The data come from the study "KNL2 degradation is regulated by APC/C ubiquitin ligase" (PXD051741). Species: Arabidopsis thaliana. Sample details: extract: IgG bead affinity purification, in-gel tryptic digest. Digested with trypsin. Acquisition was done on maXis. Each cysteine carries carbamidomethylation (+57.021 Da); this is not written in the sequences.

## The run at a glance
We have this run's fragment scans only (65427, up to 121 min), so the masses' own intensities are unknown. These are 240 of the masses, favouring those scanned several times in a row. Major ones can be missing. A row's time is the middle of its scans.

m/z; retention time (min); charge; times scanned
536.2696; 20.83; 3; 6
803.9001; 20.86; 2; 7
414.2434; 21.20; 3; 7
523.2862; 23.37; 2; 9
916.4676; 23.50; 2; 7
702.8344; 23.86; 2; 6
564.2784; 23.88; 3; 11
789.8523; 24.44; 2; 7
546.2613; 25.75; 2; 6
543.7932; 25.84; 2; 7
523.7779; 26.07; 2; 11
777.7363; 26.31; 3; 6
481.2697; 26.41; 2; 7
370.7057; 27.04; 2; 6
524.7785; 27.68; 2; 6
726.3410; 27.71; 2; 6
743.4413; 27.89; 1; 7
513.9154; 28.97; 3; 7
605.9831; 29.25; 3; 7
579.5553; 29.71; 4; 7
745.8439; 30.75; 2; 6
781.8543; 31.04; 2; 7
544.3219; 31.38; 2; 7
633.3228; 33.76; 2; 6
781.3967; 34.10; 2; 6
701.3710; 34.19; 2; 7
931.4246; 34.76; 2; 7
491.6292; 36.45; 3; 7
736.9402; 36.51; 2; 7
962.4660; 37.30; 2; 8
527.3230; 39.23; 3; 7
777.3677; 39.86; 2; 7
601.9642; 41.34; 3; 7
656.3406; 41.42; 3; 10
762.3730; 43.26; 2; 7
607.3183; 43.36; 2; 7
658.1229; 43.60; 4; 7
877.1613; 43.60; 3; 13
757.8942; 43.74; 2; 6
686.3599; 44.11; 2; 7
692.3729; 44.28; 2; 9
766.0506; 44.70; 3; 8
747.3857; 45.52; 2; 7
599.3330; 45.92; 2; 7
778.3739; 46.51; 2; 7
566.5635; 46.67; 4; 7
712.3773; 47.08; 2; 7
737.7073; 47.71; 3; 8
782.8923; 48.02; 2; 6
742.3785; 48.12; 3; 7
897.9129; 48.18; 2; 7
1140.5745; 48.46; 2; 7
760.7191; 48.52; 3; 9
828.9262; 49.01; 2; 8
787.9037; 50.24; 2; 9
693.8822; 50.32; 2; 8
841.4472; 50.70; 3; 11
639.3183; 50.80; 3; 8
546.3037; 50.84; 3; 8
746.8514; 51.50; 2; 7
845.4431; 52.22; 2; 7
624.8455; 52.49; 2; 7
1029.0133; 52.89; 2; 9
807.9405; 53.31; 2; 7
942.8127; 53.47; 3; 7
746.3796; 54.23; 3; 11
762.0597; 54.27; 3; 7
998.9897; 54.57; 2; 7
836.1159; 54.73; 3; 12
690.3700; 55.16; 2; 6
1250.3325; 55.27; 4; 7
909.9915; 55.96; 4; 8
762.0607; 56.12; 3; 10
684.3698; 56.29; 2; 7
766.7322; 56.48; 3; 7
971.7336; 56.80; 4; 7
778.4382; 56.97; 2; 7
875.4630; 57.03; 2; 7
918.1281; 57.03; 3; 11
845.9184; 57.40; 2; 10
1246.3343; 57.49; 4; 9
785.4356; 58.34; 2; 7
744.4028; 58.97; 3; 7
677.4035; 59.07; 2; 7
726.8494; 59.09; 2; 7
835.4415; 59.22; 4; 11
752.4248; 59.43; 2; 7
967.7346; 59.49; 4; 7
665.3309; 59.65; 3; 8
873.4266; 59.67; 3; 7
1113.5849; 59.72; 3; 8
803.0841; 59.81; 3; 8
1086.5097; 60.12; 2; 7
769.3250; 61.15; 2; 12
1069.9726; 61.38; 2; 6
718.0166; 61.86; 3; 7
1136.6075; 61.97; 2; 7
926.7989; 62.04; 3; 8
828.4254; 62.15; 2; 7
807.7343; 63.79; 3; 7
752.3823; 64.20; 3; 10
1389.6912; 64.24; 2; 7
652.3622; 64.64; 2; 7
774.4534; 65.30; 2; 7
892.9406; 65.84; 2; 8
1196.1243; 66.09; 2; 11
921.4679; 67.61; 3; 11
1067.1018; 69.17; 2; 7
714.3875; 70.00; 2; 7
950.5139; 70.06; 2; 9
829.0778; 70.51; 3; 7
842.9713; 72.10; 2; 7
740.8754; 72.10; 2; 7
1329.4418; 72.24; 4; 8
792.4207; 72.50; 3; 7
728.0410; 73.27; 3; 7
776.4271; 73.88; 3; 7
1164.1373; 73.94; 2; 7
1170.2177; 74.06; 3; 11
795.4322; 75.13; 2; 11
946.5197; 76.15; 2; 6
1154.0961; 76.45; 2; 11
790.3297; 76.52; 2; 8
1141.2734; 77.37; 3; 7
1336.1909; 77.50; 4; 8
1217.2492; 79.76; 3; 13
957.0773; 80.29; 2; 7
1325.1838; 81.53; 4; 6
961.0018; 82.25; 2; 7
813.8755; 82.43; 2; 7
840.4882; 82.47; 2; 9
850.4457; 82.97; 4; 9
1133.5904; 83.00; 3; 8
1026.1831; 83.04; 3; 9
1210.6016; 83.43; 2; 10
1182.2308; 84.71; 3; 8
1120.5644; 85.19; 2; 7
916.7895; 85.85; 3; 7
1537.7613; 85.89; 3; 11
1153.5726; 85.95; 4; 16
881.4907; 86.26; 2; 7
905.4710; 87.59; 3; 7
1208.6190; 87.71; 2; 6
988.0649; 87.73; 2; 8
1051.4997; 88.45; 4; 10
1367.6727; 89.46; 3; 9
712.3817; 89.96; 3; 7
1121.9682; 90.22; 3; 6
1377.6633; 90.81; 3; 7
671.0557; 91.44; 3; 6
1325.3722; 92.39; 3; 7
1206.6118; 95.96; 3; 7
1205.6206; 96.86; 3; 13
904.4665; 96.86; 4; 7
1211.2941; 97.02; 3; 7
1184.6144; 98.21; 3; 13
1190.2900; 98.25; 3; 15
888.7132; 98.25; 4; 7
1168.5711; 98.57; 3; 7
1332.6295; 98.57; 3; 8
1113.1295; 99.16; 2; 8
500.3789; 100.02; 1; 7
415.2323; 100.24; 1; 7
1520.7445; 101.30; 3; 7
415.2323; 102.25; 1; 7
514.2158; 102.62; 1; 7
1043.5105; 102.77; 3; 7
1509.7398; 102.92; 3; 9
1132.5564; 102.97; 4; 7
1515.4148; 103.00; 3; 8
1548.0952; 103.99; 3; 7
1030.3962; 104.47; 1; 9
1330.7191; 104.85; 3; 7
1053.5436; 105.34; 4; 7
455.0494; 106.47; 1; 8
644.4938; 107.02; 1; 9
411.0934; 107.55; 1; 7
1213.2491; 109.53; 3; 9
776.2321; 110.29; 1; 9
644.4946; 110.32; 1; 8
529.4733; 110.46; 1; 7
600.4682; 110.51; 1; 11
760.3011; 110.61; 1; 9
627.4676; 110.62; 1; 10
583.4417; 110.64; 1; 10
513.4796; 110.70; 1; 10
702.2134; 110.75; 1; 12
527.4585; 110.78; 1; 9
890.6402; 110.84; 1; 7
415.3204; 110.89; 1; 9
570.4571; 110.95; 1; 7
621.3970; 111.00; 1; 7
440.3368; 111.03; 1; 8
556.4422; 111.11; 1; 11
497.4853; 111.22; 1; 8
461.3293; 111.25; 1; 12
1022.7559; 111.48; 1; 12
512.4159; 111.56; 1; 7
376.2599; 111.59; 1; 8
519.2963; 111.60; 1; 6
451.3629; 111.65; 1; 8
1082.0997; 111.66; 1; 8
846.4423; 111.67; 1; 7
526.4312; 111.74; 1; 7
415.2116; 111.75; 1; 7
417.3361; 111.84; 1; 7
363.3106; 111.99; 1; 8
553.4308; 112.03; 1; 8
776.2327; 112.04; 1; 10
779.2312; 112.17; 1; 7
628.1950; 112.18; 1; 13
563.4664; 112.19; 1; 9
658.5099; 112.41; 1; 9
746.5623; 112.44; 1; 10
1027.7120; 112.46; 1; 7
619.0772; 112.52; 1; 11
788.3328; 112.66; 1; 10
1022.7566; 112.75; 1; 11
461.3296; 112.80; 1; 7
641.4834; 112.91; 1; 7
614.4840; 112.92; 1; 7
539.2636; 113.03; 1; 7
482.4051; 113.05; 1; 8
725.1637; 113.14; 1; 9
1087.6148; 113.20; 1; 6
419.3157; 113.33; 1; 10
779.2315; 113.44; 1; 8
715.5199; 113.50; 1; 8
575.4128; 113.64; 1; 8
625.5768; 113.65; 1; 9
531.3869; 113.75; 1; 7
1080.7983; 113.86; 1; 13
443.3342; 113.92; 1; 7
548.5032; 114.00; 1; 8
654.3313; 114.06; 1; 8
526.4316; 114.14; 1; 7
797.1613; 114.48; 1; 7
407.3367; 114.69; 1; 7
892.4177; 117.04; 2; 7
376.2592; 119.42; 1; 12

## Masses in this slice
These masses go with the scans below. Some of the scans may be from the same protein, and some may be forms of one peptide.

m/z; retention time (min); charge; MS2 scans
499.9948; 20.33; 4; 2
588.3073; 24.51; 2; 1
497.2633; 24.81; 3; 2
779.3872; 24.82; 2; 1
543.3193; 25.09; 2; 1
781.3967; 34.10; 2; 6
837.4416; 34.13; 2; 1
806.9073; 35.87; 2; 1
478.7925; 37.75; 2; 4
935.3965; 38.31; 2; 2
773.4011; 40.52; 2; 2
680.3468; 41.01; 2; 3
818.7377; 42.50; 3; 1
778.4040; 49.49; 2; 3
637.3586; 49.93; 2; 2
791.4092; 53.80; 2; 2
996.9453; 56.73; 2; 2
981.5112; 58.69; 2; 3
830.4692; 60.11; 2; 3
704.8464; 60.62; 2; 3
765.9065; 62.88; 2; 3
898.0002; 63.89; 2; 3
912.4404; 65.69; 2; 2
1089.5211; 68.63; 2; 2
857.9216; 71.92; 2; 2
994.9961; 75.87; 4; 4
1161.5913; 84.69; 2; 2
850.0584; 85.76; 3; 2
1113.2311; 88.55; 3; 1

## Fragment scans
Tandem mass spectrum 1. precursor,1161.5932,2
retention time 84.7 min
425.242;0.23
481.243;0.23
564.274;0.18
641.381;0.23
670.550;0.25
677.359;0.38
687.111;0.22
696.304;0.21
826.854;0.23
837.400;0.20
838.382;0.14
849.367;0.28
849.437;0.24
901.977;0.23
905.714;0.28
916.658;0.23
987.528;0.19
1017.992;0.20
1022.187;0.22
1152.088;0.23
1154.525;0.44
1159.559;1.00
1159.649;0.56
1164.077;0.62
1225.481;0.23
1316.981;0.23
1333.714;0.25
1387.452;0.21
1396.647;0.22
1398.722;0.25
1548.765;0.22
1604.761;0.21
Ion assignments: -
Ranking: unknown

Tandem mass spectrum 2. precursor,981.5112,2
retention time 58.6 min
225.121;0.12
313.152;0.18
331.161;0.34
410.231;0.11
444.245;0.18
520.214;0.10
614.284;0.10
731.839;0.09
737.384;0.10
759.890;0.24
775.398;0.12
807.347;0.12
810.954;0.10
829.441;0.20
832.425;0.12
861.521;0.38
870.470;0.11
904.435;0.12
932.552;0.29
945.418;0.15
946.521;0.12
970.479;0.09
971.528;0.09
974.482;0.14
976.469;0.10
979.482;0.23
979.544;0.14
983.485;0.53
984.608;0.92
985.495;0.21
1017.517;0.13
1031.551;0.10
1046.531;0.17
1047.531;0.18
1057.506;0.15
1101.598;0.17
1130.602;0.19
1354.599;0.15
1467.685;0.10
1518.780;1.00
Ion assignments: 775.40: y(7)+ | 904.44: y(8)+ +E | 1017.52: y(9)+ +L | 1130.60: y(10)+ +I | 1518.78: y(13)+ +PQY | 759.89: y(13)++ | 331.16: b(3)+ +TTQ | 444.25: b(4)+ +L | 832.43: b(7)+ +PQY | 313.15: b(3)-H2O+
Ranking:
1) TTQLPQYILESEIEAAR: 90%
Protein: DExH-box ATP-dependent RNA helicase DExH3 (At1g48650, F4HYJ7)

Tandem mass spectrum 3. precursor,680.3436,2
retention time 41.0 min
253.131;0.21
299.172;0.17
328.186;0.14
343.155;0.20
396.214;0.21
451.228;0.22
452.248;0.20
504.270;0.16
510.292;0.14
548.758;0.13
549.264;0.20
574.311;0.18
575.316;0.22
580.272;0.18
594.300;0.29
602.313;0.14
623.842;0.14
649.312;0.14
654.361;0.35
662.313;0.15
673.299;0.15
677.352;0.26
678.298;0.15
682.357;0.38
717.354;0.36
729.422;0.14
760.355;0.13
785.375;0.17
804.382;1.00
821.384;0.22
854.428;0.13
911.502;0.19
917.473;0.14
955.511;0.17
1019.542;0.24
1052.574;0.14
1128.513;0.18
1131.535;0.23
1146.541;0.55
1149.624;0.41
Ion assignments: -
Ranking: unassigned

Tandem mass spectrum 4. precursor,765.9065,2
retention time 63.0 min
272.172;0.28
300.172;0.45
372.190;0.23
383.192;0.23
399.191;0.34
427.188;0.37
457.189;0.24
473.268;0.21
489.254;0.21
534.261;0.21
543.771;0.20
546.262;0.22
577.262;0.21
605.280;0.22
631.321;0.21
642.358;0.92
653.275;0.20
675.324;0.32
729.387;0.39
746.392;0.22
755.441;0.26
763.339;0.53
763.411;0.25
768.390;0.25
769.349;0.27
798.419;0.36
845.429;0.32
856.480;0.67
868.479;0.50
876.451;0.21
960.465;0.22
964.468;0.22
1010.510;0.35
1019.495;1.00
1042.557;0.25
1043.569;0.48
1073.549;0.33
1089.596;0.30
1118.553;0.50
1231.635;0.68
Ion assignments: 489.25: y(4)+ | 675.32: y(6)+ +AN[Deamidated] | 845.43: y(8)+ +GL | 1019.50: y(10)+ +SS | 1118.55: y(11)+ +V | 1231.64: y(12)+ +L | 300.17: b(2)+ +LW | 856.48: b(8)+ | 1042.56: b(10)+ +AN[Deamidated] | 272.17: a(2)+
Ranking:
1) LWLVSSGLAN[Deamidated]GAWR: 80%
Protein: Acetyl-CoA carboxylase 2 (ACC2, F4I1L3), if the peptide is right

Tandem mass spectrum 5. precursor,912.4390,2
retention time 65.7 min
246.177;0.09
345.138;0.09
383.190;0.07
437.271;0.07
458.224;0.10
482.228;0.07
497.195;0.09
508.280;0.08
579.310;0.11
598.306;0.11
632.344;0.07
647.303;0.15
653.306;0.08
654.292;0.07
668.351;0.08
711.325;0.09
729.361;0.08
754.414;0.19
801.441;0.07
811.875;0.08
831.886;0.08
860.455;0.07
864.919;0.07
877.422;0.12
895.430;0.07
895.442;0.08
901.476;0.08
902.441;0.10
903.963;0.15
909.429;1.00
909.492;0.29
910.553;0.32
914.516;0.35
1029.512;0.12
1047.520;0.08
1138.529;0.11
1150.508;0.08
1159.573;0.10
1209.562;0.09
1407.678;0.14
Ion assignments: 754.41: y(6)+ | 901.48: y(7)+ +F | 1159.57: y(9)+ +EE | 1407.68: y(11)+ +TF | 647.30: b(6)-H2O+
Ranking:
1) ESTVTFEEFPYFLSK: 90%
Protein: hypothetical protein (AT9943_LOCUS22015, A0A7G2FFM4)

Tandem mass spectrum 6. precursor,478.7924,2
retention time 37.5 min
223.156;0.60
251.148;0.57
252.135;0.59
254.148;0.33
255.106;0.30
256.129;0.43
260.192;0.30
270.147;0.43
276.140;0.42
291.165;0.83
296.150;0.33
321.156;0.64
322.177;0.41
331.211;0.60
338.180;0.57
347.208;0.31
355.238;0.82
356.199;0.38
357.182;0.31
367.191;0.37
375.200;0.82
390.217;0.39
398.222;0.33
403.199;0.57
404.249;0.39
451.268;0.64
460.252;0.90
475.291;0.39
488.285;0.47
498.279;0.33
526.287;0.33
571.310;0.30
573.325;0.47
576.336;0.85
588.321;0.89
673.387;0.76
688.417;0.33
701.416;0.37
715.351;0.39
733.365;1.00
Ion assignments: 291.17: y(3)+ +SGK | 404.25: y(4)+ +I | 475.29: y(5)+ +A | 576.34: y(6)+ +T | 673.39: y(7)+ +P
Ranking:
1) LGLPTAISGK: 95%
Protein: Acetyl-CoA carboxylase 2 (ACC2, F4I1L3)

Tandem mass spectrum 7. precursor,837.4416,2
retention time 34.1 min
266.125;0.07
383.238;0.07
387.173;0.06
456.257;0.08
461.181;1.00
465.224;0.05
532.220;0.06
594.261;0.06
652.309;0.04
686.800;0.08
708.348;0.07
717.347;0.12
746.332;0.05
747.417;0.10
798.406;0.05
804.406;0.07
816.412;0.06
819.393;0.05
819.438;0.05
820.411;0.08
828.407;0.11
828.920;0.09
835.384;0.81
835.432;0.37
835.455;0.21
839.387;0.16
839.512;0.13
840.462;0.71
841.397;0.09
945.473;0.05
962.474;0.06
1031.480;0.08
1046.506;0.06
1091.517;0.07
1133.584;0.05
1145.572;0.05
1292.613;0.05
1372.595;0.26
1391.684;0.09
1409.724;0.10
Ion assignments: -
Ranking: not identified
Seems to contain ions of: HQAQEVLEELDVHK (2+, m/z 837.93): 266.13: b(2)+ | 383.24: y(3)+ | 465.22: b(4)+ | 594.26: b(5)+ | 1292.61: b(11)+ | 1391.68: b(12)+ | 1409.72: y(12)+

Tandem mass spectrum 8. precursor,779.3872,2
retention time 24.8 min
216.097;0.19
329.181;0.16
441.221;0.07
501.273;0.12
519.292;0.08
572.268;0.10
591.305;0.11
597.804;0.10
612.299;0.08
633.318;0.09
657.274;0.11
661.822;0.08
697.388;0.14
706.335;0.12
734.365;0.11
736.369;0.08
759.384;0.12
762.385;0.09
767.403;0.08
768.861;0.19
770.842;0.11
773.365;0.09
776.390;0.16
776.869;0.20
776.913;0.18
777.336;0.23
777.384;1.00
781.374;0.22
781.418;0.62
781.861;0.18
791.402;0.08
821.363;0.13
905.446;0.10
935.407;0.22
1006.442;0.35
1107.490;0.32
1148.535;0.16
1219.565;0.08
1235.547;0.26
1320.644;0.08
Ion assignments: 519.29: y(4)+ | 572.27: b(6)+ | 706.34: b(14)++
Ranking:
1) NLDAASSSGHVMIQK: 60%
Protein: hypothetical protein (AT9943_LOCUS391, A0A7G2DRC6), if the peptide is right

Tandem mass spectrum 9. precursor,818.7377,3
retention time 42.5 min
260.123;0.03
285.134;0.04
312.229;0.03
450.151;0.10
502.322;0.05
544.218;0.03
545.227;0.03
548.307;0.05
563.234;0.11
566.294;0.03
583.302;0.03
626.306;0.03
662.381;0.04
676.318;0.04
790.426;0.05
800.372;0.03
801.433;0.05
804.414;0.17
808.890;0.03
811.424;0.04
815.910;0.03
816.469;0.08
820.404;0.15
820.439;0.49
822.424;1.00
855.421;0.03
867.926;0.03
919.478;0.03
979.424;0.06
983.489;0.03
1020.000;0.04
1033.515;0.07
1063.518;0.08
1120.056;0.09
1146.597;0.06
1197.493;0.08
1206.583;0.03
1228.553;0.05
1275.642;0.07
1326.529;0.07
Ion assignments: 626.31: y(5)+ | 855.42: y(14)++ | 1020.00: y(17)++ +SLE | 1063.52: y(18)++ +S | 1120.06: y(19)++ +I | 1228.55: b(11)-NH3+
Ranking:
1) SQISSLEEEKNQVNEIYQSTK: 90%
Protein: hypothetical protein (AT9943_LOCUS391, A0A7G2DRC6)

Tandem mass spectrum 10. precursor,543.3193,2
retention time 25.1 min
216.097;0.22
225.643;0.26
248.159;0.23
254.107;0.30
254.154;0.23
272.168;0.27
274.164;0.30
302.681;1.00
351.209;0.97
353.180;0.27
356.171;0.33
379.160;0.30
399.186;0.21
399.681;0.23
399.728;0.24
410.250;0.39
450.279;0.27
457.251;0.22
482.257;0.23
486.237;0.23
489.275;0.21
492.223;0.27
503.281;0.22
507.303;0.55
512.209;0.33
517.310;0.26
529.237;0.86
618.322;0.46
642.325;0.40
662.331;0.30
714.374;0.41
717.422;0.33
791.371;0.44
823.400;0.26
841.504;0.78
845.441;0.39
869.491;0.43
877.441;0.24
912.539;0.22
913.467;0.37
Ion assignments: 248.16: y(2)+ +TK
Ranking:
1) AGQQLQVITK: 60%
Protein: Spc97 / Spc98 family of spindle pole body (SBP) component (At3g43610, A0A1I9LLJ3), if the peptide is right

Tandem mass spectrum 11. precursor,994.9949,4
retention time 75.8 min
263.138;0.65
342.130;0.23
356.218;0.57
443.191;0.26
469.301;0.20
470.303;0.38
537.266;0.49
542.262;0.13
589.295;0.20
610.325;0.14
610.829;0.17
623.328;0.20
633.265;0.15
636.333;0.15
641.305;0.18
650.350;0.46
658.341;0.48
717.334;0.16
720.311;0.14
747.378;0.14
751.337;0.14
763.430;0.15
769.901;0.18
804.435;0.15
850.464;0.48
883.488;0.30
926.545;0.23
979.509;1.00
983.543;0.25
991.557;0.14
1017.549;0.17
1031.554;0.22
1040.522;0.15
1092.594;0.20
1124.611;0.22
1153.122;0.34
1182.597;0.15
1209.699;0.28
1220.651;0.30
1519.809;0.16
Ion assignments: -
Ranking: unknown

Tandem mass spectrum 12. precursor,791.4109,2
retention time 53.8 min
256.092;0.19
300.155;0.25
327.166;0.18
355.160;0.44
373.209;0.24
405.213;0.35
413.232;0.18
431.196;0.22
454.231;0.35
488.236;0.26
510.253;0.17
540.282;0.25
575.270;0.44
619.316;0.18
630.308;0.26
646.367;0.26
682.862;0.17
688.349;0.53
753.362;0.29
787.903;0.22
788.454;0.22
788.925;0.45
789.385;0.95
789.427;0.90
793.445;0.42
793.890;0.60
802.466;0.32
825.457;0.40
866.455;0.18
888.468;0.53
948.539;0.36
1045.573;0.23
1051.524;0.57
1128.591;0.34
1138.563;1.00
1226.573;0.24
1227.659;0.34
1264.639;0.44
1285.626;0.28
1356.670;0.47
Ion assignments: 802.47: y(8)+ | 1128.59: y(10)+ +YY | 1227.66: y(11)+ +V | 256.09: b(3)+ +[Delta:H(2)C(2)]-DGG | 355.16: b(4)+ +V | 454.23: b(5)+ +V | 327.17: a(4)+
Ranking:
1) [Delta:H(2)C(2)]-DGGVVYYGPISSTIK: 40%
Protein: Transmembrane protein (AXX17_At2g32450, A0A178VR57), if the peptide is right

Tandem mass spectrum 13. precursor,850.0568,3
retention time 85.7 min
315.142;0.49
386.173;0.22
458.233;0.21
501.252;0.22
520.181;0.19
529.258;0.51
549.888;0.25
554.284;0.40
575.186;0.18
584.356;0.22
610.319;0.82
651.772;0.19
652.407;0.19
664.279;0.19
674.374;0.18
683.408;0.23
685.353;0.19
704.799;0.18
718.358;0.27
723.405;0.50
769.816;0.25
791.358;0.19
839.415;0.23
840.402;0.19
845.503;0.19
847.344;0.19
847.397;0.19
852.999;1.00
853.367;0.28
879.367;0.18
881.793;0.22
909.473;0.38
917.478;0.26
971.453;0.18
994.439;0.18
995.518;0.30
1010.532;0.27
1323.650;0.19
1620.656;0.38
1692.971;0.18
Ion assignments: 610.32: y(6)+ | 723.41: y(7)+ +L | 909.47: y(8)+ +W | 1010.53: y(9)+ +T | 315.14: b(2)+ +WQ
Ranking:
1) WQPGSDTFEVEMMTWLGTFSAK: 60%
Protein: Transmembrane protein (AXX17_At2g32450, A0A178VR57), if the peptide is right

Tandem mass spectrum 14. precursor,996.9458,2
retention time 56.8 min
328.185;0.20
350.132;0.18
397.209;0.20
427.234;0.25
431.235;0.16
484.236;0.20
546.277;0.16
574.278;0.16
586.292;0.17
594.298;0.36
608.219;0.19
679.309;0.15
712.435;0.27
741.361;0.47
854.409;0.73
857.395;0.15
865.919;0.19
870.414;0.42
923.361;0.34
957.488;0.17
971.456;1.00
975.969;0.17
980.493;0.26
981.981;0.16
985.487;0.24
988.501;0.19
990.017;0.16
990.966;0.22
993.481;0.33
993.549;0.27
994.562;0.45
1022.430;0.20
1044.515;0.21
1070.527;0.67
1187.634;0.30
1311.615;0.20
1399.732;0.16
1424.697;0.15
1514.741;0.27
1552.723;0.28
Ion assignments: 431.24: y(3)+ +QQR | 594.30: y(4)+ +Y | 741.36: y(5)+ +F | 870.41: y(6)+ +E | 971.46: y(7)+ +T | 1070.53: y(8)+ +V | 350.13: b(3)+ +YDA | 608.22: b(5)+ +EE | 923.36: b(8)+ +DSL | 1022.43: b(9)+ +V
Ranking:
1) YDAEEDSLVTEFYQQR: 99%
Protein: 2-(3-amino-3-carboxypropyl)histidine synthase subunit 2 (AXX17_At3g54040, A0A178VG74)

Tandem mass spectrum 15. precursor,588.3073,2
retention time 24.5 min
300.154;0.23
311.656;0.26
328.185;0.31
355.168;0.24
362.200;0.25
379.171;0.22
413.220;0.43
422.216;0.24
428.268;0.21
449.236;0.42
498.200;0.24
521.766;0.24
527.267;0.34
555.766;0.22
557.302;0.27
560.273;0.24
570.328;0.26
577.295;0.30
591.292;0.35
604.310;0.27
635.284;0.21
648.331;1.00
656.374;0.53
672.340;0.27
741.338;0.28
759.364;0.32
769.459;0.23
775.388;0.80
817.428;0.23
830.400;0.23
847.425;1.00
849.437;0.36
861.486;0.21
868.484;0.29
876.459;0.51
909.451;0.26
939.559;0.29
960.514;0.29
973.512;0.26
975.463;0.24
Ion assignments: 362.20: y(4)+ | 449.24: y(5)+ +S | 577.30: y(6)+ +Q | 648.33: y(7)+ +A | 847.43: y(9)+ +AQ | 960.51: y(10)+ +I | 328.19: b(3)+ +DVI | 560.27: y(6)-NH3+ | 759.36: y(8)-NH3+ | 830.40: y(9)-NH3+
Ranking:
1) DVIAQAQSGTGK isolated at M+1: 90%
Protein: Eukaryotic initiation factor 4A-III homolog (EIF4A3, Q94A52) (or a close relative)

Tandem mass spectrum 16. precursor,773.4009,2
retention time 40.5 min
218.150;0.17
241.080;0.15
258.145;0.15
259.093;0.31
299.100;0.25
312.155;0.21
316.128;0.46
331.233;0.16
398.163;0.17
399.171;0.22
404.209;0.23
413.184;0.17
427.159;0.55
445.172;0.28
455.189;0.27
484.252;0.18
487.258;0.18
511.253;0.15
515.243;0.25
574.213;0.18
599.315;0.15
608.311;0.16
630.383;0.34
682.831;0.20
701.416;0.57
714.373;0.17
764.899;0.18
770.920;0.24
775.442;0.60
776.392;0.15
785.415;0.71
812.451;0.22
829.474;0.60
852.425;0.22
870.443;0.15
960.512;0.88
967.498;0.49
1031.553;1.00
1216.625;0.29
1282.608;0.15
Ion assignments: 218.15: y(2)+ +AK | 331.23: y(3)+ +I | 630.38: y(6)+ +GEL | 701.42: y(7)+ +A | 829.47: y(8)+ +Q | 960.51: y(9)+ +M | 1031.55: y(10)+ +A | 1216.63: y(12)+ +GQ | 515.24: b(5)+ | 812.45: y(8)-NH3+ | 312.16: b(3)-H2O+
Ranking:
1) LSEGQAMQAGELIAK: 99%
Protein: Acetyl-CoA carboxylase 2 (ACC2, F4I1L3)

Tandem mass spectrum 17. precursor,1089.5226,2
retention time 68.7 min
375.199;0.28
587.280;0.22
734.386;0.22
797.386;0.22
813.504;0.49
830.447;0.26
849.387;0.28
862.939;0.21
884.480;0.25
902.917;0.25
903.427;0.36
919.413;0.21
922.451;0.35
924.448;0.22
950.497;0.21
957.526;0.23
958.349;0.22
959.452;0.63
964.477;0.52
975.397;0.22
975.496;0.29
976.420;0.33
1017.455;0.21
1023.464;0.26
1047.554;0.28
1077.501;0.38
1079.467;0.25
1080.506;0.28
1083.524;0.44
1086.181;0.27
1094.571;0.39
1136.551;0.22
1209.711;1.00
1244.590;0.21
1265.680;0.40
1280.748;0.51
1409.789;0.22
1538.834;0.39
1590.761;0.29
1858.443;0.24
Ion assignments: 919.41: y(8)+ | 959.45: y(17)++ | 375.20: b(3)+ +FLN | 587.28: b(5)+ +PD | 1080.51: parent-H2O++
Ranking:
1) FLNPDPISFLDNDVSEAER: 45%
2) M[Oxidation]MEDLRERYFGPTFELK: 5%
Protein: a variant or close relative of Acetyl-CoA carboxylase 2 (ACC2, F4I1L3), if the peptide is right

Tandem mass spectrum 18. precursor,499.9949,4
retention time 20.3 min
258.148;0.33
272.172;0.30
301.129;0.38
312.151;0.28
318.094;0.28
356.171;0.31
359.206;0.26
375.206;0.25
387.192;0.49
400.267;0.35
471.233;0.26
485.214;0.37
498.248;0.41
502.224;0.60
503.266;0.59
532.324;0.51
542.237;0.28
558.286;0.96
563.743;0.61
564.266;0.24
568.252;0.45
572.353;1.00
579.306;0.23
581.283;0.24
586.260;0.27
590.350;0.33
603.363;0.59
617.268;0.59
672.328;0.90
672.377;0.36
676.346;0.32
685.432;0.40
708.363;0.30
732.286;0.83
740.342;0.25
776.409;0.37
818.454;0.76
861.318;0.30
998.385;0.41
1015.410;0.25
Ion assignments: 558.29: y(5)+ | 387.19: b(3)+ +TRE | 502.22: b(4)+ +D | 732.29: b(6)+ +DD | 861.32: b(7)+ +E | 998.39: b(8)+ +H | 563.74: b(9)++ +K | 258.15: y(2)-H2O+ | 740.34: b(13)-NH3++ | 359.21: a(3)+
Ranking:
1) TREDDDEHKISIGPQEK: 90%
Protein: Transmembrane protein (AXX17_At2g32450, A0A178VR57)

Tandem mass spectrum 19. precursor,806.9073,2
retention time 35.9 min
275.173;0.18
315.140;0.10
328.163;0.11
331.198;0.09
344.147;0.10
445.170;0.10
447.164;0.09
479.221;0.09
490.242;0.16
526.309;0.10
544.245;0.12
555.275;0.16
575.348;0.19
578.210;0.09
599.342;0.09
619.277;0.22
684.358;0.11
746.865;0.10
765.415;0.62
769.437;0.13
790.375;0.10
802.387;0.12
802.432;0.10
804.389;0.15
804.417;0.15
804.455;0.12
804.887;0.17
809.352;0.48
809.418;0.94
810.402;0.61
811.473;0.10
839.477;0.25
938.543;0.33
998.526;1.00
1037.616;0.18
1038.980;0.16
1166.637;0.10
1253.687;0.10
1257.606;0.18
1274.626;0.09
Ion assignments: 526.31: y(4)+ | 839.48: y(7)+ +AEI | 938.54: y(8)+ +V | 1037.62: y(9)+ +V | 1166.64: y(10)+ +E | 1253.69: y(11)+ +S | 684.36: y(12)++ +N | 447.16: b(4)+
Ranking:
1) MNNSEVVAEIHTLR: 90%
Protein: a variant or close relative of Acetyl-CoA carboxylase 2 (ACC2, F4I1L3)

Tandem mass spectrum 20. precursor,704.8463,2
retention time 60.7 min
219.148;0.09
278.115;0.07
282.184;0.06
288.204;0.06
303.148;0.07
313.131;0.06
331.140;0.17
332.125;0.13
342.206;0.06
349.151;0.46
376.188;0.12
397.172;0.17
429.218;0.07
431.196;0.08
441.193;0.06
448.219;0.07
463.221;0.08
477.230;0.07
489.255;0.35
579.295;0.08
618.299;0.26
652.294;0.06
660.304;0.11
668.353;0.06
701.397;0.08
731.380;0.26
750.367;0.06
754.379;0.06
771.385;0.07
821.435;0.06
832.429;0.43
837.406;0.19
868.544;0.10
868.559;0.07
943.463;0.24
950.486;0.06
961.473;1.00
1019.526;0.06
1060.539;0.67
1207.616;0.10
Ion assignments: 489.26: y(4)+ | 618.30: y(5)+ +E | 731.38: y(6)+ +L | 832.43: y(7)+ +T | 961.47: y(8)+ +E | 1060.54: y(9)+ +V | 1207.62: y(10)+ +F | 349.15: b(3)+ +NSF | 448.22: b(4)+ +V | 943.46: y(8)-H2O+ | 331.14: b(3)-H2O+ | 332.13: b(3)-NH3+ | 431.20: b(4)-NH3+ | 660.30: b(6)-H2O+ | 376.19: int(FVE) | 463.22: int(SFVE)
Ranking:
1) NSFVETLEGWAR: 99%
Protein: Acetyl-CoA carboxylase 2 (ACC2, F4I1L3)

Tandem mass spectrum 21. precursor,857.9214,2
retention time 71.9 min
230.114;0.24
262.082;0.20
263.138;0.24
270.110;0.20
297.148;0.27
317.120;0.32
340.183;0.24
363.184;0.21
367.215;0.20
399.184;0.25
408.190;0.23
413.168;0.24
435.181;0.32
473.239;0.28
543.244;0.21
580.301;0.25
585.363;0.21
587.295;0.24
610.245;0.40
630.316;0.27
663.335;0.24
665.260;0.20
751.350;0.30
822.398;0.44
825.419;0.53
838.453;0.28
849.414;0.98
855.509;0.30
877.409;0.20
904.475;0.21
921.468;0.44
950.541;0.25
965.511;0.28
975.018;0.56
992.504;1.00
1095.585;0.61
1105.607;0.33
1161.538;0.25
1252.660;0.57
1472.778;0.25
Ion assignments: 408.19: y(3)+ +CTK | 822.40: y(7)+ | 921.47: y(8)+ +V | 992.50: y(9)+ +A | 1252.66: y(11)+ +FL | 610.25: b(5)+ | 849.41: parent-NH3++
Ranking:
1) EDAFFLAVTELACTK: 90%
Protein: Acetyl-CoA carboxylase 2 (ACC2, F4I1L3)

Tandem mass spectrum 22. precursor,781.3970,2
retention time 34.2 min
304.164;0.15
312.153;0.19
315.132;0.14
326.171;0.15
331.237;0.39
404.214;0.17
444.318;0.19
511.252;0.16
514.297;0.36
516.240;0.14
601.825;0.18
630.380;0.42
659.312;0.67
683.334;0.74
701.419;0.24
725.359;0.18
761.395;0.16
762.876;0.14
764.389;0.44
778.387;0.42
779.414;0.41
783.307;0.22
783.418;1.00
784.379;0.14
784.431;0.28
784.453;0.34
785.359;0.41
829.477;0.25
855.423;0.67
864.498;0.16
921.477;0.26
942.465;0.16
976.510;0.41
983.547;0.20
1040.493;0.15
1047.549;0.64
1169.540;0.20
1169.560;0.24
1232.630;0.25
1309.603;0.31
Relative to scan 16, the neutral mass is about 15.99 Da heavier. Recurring here: that scan's y(3)+, y(6)+, y(7)+ and y(8)+. Moved by the same mass: that scan's y(9)+ to 976.51, y(10)+ to 1047.55, y(12)+ to 1232.63.
Ion assignments: 331.24: y(3)+ +IAK | 444.32: y(4)+ +L | 630.38: y(6)+ +GE | 701.42: y(7)+ +A | 829.48: y(8)+ +Q | 976.51: y(9)+ +M[Oxidation] | 1047.55: y(10)+ +A | 1232.63: y(12)+ +GQ | 983.55: y(10)-CH4SO+ | 312.15: b(3)-H2O+ | 315.13: int(EGQ)
Ranking:
1) LSEGQAM[Oxidation]QAGELIAK: 99%
Protein: Acetyl-CoA carboxylase 2 (ACC2, F4I1L3)

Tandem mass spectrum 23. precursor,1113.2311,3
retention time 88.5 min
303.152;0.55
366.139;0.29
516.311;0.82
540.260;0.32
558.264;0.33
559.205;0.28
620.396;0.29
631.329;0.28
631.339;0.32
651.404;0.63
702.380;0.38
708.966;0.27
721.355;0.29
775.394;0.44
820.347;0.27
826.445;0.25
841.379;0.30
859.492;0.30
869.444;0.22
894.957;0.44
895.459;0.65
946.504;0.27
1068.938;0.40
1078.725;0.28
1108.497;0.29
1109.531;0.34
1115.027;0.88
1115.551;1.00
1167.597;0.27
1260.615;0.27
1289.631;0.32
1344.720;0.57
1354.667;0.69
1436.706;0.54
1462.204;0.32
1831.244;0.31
Ion assignments: 516.31: y(4)+ | 631.34: y(5)+ +D | 702.38: y(6)+ +A | 946.50: y(8)+ +ML | 1289.63: y(11)+ +NDN | 1436.71: y(12)+ +F | 775.39: y(13)++ +L | 1344.72: b(11)+ | 894.96: b(15)++ | 895.46: b(15)++ isotope
Ranking:
1) LIVHSLFEEYLSVEELFNDNMLADVIER: 90%
Protein: Acetyl-CoA carboxylase 2 (ACC2, F4I1L3)

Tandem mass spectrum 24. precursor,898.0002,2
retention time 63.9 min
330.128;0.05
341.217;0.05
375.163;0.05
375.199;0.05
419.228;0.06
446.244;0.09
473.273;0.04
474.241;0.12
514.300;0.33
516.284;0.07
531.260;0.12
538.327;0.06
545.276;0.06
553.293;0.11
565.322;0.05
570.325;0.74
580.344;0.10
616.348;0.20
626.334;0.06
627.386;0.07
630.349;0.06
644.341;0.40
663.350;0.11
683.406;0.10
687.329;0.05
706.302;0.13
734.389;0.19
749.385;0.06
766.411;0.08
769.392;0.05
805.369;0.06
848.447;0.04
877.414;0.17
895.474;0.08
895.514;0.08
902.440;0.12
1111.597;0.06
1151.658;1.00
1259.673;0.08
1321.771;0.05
Ion assignments: 514.30: y(4)+ | 627.39: y(5)+ +I | 1151.66: y(9)+ | 1321.77: y(11)+ +GI | 474.24: b(5)+ | 531.26: b(6)+ +G | 644.34: b(7)+ +I | 580.34: b(7)-CH4SO+ | 626.33: b(7)-H2O+ | 446.24: a(5)+ | 616.35: a(7)+
Ranking:
1) VAVGM[Oxidation]GIPLWQIPEIR: 70%
2) VAVGM[Oxidation]GIPLWQIPELR: 20%
Protein: Acetyl-CoA carboxylase 2 (ACC2, F4I1L3) (or a close relative)

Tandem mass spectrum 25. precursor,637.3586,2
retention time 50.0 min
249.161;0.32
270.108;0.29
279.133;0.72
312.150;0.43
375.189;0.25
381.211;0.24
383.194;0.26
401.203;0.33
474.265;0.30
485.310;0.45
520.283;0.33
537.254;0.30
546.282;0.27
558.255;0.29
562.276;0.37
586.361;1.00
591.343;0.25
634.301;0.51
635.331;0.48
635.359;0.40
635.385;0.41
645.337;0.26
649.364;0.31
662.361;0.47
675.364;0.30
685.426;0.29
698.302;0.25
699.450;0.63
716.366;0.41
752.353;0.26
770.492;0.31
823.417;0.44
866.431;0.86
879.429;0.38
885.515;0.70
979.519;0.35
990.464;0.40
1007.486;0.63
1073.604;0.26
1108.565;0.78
Ion assignments: 586.36: y(5)+ | 699.45: y(6)+ +L | 770.49: y(7)+ +A | 885.52: y(8)+ +D | 1073.60: y(10)+ +ST
Ranking:
1) LSSTDALGQILR: 90%
Protein: Spc97 / Spc98 family of spindle pole body (SBP) component (At3g43610, A0A1I9LLJ3)

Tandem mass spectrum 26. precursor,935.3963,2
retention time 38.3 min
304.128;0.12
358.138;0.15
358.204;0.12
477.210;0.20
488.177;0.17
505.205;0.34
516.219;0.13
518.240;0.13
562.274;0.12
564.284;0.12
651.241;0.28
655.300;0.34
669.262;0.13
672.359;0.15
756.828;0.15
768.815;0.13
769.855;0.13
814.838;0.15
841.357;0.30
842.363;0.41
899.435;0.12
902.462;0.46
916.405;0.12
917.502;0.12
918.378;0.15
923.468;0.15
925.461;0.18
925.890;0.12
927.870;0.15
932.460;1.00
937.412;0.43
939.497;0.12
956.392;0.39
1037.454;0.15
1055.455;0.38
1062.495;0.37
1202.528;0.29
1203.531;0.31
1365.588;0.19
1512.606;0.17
Ion assignments: 358.20: y(3)+ +PNK | 518.24: y(4)+ +C | 655.30: y(5)+ +H | 841.36: y(7)+ +AD | 956.39: y(8)+ +D | 1055.46: y(9)+ +V | 1202.53: y(10)+ +F | 1365.59: y(11)+ +Y | 756.83: y(12)++ +F | 842.36: y(14)++ +GN | 358.14: b(4)+ | 505.21: b(5)+ +F | 1512.61: b(13)+ | 1037.45: y(9)-H2O+ | 488.18: b(5)-NH3+ | 651.24: b(6)-NH3+ | 477.21: a(5)+ | 1203.53: y(10)+ isotope
Ranking:
1) ADGNFYFVDADHCPNK: 99%
Protein: Transmembrane protein (AXX17_At2g32450, A0A178VR57)

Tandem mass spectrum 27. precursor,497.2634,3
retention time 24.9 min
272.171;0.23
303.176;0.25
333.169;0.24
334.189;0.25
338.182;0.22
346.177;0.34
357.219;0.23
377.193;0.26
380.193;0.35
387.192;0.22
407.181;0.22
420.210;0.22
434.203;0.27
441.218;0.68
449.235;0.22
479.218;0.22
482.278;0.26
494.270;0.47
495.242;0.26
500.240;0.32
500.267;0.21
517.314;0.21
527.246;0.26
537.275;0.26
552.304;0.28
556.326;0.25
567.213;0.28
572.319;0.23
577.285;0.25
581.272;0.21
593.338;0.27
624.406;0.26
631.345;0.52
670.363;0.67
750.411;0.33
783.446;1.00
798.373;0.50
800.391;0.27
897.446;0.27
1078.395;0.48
Ion assignments: 441.22: y(3)+ +HER | 798.37: y(6)+ +DEI | 897.45: y(7)+ +V | 494.27: b(5)+ | 593.34: b(6)+ +V | 537.28: y(4)-NH3+ | 333.17: y(5)-H2O++ | 377.19: b(4)-H2O+ | 338.18: int(VTH) | 380.19: int(EIH)
Ranking:
1) GVTHVVVDEIHER: 90%
Protein: DExH-box ATP-dependent RNA helicase DExH3 (At1g48650, F4HYJ7)

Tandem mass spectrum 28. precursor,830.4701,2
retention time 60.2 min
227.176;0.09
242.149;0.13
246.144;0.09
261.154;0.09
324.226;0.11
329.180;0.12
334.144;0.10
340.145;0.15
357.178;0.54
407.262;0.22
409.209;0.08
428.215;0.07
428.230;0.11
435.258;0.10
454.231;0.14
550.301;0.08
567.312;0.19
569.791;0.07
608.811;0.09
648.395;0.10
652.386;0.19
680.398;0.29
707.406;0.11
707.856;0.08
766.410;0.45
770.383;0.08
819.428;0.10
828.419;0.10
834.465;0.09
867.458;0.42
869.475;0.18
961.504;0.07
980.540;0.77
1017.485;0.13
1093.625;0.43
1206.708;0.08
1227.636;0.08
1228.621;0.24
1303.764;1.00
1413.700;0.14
Ion assignments: 261.15: y(2)+ +NK | 766.41: y(7)+ | 867.46: y(8)+ +T | 980.54: y(9)+ +L | 1093.63: y(10)+ +I | 1206.71: y(11)+ +I | 1303.76: y(12)+ +P | 652.39: y(12)++ | 357.18: b(3)+ +LDQ | 454.23: b(4)+ +P | 567.31: b(5)+ +I | 680.40: b(6)+ +I | 707.41: y(13)-H2O++ | 329.18: a(3)+ | 227.18: int(II) | 324.23: int(PII)
Ranking:
1) LDQPIILTGFSTLNK: 99%
Protein: Acetyl-CoA carboxylase 2 (ACC2, F4I1L3) (or a close relative)

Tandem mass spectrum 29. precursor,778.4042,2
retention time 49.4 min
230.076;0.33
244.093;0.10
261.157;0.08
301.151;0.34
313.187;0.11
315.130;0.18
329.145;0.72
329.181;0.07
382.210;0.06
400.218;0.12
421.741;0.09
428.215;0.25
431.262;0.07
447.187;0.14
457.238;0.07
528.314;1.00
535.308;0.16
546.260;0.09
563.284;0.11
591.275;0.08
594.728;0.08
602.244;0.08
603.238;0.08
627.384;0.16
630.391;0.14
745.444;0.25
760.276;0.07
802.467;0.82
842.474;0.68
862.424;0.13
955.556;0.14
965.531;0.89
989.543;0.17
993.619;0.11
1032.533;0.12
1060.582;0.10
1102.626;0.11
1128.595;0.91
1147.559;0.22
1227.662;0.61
Ion assignments: 535.31: y(5)+ | 745.44: y(7)+ +PI | 802.47: y(8)+ +G | 965.53: y(9)+ +Y | 1128.60: y(10)+ +Y | 1227.66: y(11)+ +V | 230.08: b(3)+ +DGG | 329.15: b(4)+ +V | 428.22: b(5)+ +V | 591.28: b(6)+ +Y | 301.15: a(4)+ | 400.22: a(5)+ | 563.28: a(6)+ | 313.19: int(GGVV)
Ranking:
1) DGGVVYYGPISSTIK: 99%
Protein: Transmembrane protein (AXX17_At2g32450, A0A178VR57)
Probably co-isolated: EVSHM[Oxidation]CPFNSAAFPDSLAIAR (3+, m/z 779.37): 630.39: y(6)+ | 760.28: b(6)+ | 842.47: y(8)+ | 989.54: y(9)+ | 1060.58: y(10)+

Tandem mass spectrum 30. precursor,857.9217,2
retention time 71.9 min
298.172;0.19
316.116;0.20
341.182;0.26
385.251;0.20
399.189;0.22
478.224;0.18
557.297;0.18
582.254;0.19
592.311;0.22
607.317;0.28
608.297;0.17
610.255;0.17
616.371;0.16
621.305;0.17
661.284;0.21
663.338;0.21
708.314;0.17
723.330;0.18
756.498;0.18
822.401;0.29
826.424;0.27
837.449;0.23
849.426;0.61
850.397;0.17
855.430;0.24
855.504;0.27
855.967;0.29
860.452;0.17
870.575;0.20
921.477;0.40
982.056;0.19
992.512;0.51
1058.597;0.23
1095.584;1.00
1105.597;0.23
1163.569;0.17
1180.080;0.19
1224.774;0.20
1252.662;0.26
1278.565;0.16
The same precursor as scan 21 and at about the same time. Recurring here: scan 21's b(5)+, y(7)+, y(8)+, y(9)+ and y(11)+.
Ion assignments: 592.31: y(5)+ | 822.40: y(7)+ +TE | 921.48: y(8)+ +V | 992.51: y(9)+ +A | 1105.60: y(10)+ +L | 1252.66: y(11)+ +F | 316.12: b(3)+ +EDA | 610.26: b(5)+ +FF | 723.33: b(6)+ +L | 582.25: a(5)+
Ranking:
1) EDAFFLAVTELACTK: 99%
Protein: Acetyl-CoA carboxylase 2 (ACC2, F4I1L3)

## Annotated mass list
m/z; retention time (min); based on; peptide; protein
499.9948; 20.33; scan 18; TREDDDEHKISIGPQEK; Transmembrane protein (A0A178VR57)
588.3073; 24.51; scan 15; DVIAQAQSGTGK isolated at M+1; EIF4A3 (or a close relative)
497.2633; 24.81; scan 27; GVTHVVVDEIHER; At1g48650
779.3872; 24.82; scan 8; NLDAASSSGHVMIQK (uncertain); hypothetical protein (A0A7G2DRC6), if the peptide is right
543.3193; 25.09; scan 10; AGQQLQVITK (uncertain); Spc97 / Spc98 family of spindle pole body (SBP) component (A0A1I9LLJ3), if the peptide is right
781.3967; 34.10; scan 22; LSEGQAM[Oxidation]QAGELIAK; ACC2
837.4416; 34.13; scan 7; not assigned; -
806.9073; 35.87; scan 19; MNNSEVVAEIHTLR; a variant or close relative of ACC2
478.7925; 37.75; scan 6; LGLPTAISGK; ACC2
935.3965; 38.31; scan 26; ADGNFYFVDADHCPNK; Transmembrane protein (A0A178VR57)
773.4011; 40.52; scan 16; LSEGQAMQAGELIAK; ACC2
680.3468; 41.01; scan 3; not assigned; -
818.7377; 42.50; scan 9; SQISSLEEEKNQVNEIYQSTK; hypothetical protein (A0A7G2DRC6)
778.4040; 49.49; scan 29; DGGVVYYGPISSTIK; Transmembrane protein (A0A178VR57)
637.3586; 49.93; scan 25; LSSTDALGQILR; Spc97 / Spc98 family of spindle pole body (SBP) component (A0A1I9LLJ3)
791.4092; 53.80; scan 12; [Delta:H(2)C(2)]-DGGVVYYGPISSTIK (only a guess); Transmembrane protein (A0A178VR57), if the peptide is right
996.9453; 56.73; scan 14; YDAEEDSLVTEFYQQR; 2-(3-amino-3-carboxypropyl)histidine synthase subunit 2 (A0A178VG74)
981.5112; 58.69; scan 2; TTQLPQYILESEIEAAR; At1g48650
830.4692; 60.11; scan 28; LDQPIILTGFSTLNK; ACC2 (or a close relative)
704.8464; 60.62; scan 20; NSFVETLEGWAR; ACC2
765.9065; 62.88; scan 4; LWLVSSGLAN[Deamidated]GAWR (uncertain); ACC2, if the peptide is right
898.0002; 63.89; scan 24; VAVGM[Oxidation]GIPLWQIPEIR (I or L uncertain); ACC2 (or a close relative)
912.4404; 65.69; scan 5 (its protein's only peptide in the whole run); ESTVTFEEFPYFLSK; hypothetical protein (A0A7G2FFM4) (rests on one peptide)
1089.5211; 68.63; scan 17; FLNPDPISFLDNDVSEAER (only a guess); a variant or close relative of ACC2, if the peptide is right
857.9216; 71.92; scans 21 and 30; EDAFFLAVTELACTK; ACC2
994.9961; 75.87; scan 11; not assigned; -
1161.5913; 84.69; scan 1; not assigned; -
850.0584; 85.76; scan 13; WQPGSDTFEVEMMTWLGTFSAK (uncertain); Transmembrane protein (A0A178VR57), if the peptide is right
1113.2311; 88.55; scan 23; LIVHSLFEEYLSVEELFNDNMLADVIER; ACC2

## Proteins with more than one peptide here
- Scans 2 and 27: 2 peptides of DExH-box ATP-dependent RNA helicase DExH3 (At1g48650, F4HYJ7). These scans cover residues 329-345 and 416-428 of its 1197 residues.
- Scans 6, 16, 19, 20, 21, 22, 23, 24, 28 and 30: 8 peptides of Acetyl-CoA carboxylase 2 (ACC2, F4I1L3) or of its close relatives. Scans 4 and 17 may belong here too.
- Scans 18, 26 and 29: 3 peptides of Transmembrane protein (AXX17_At2g32450, A0A178VR57). These scans cover residues 62-78, 83-97 and 203-218 of its 238 residues. Scans 12 and 13 may belong here too.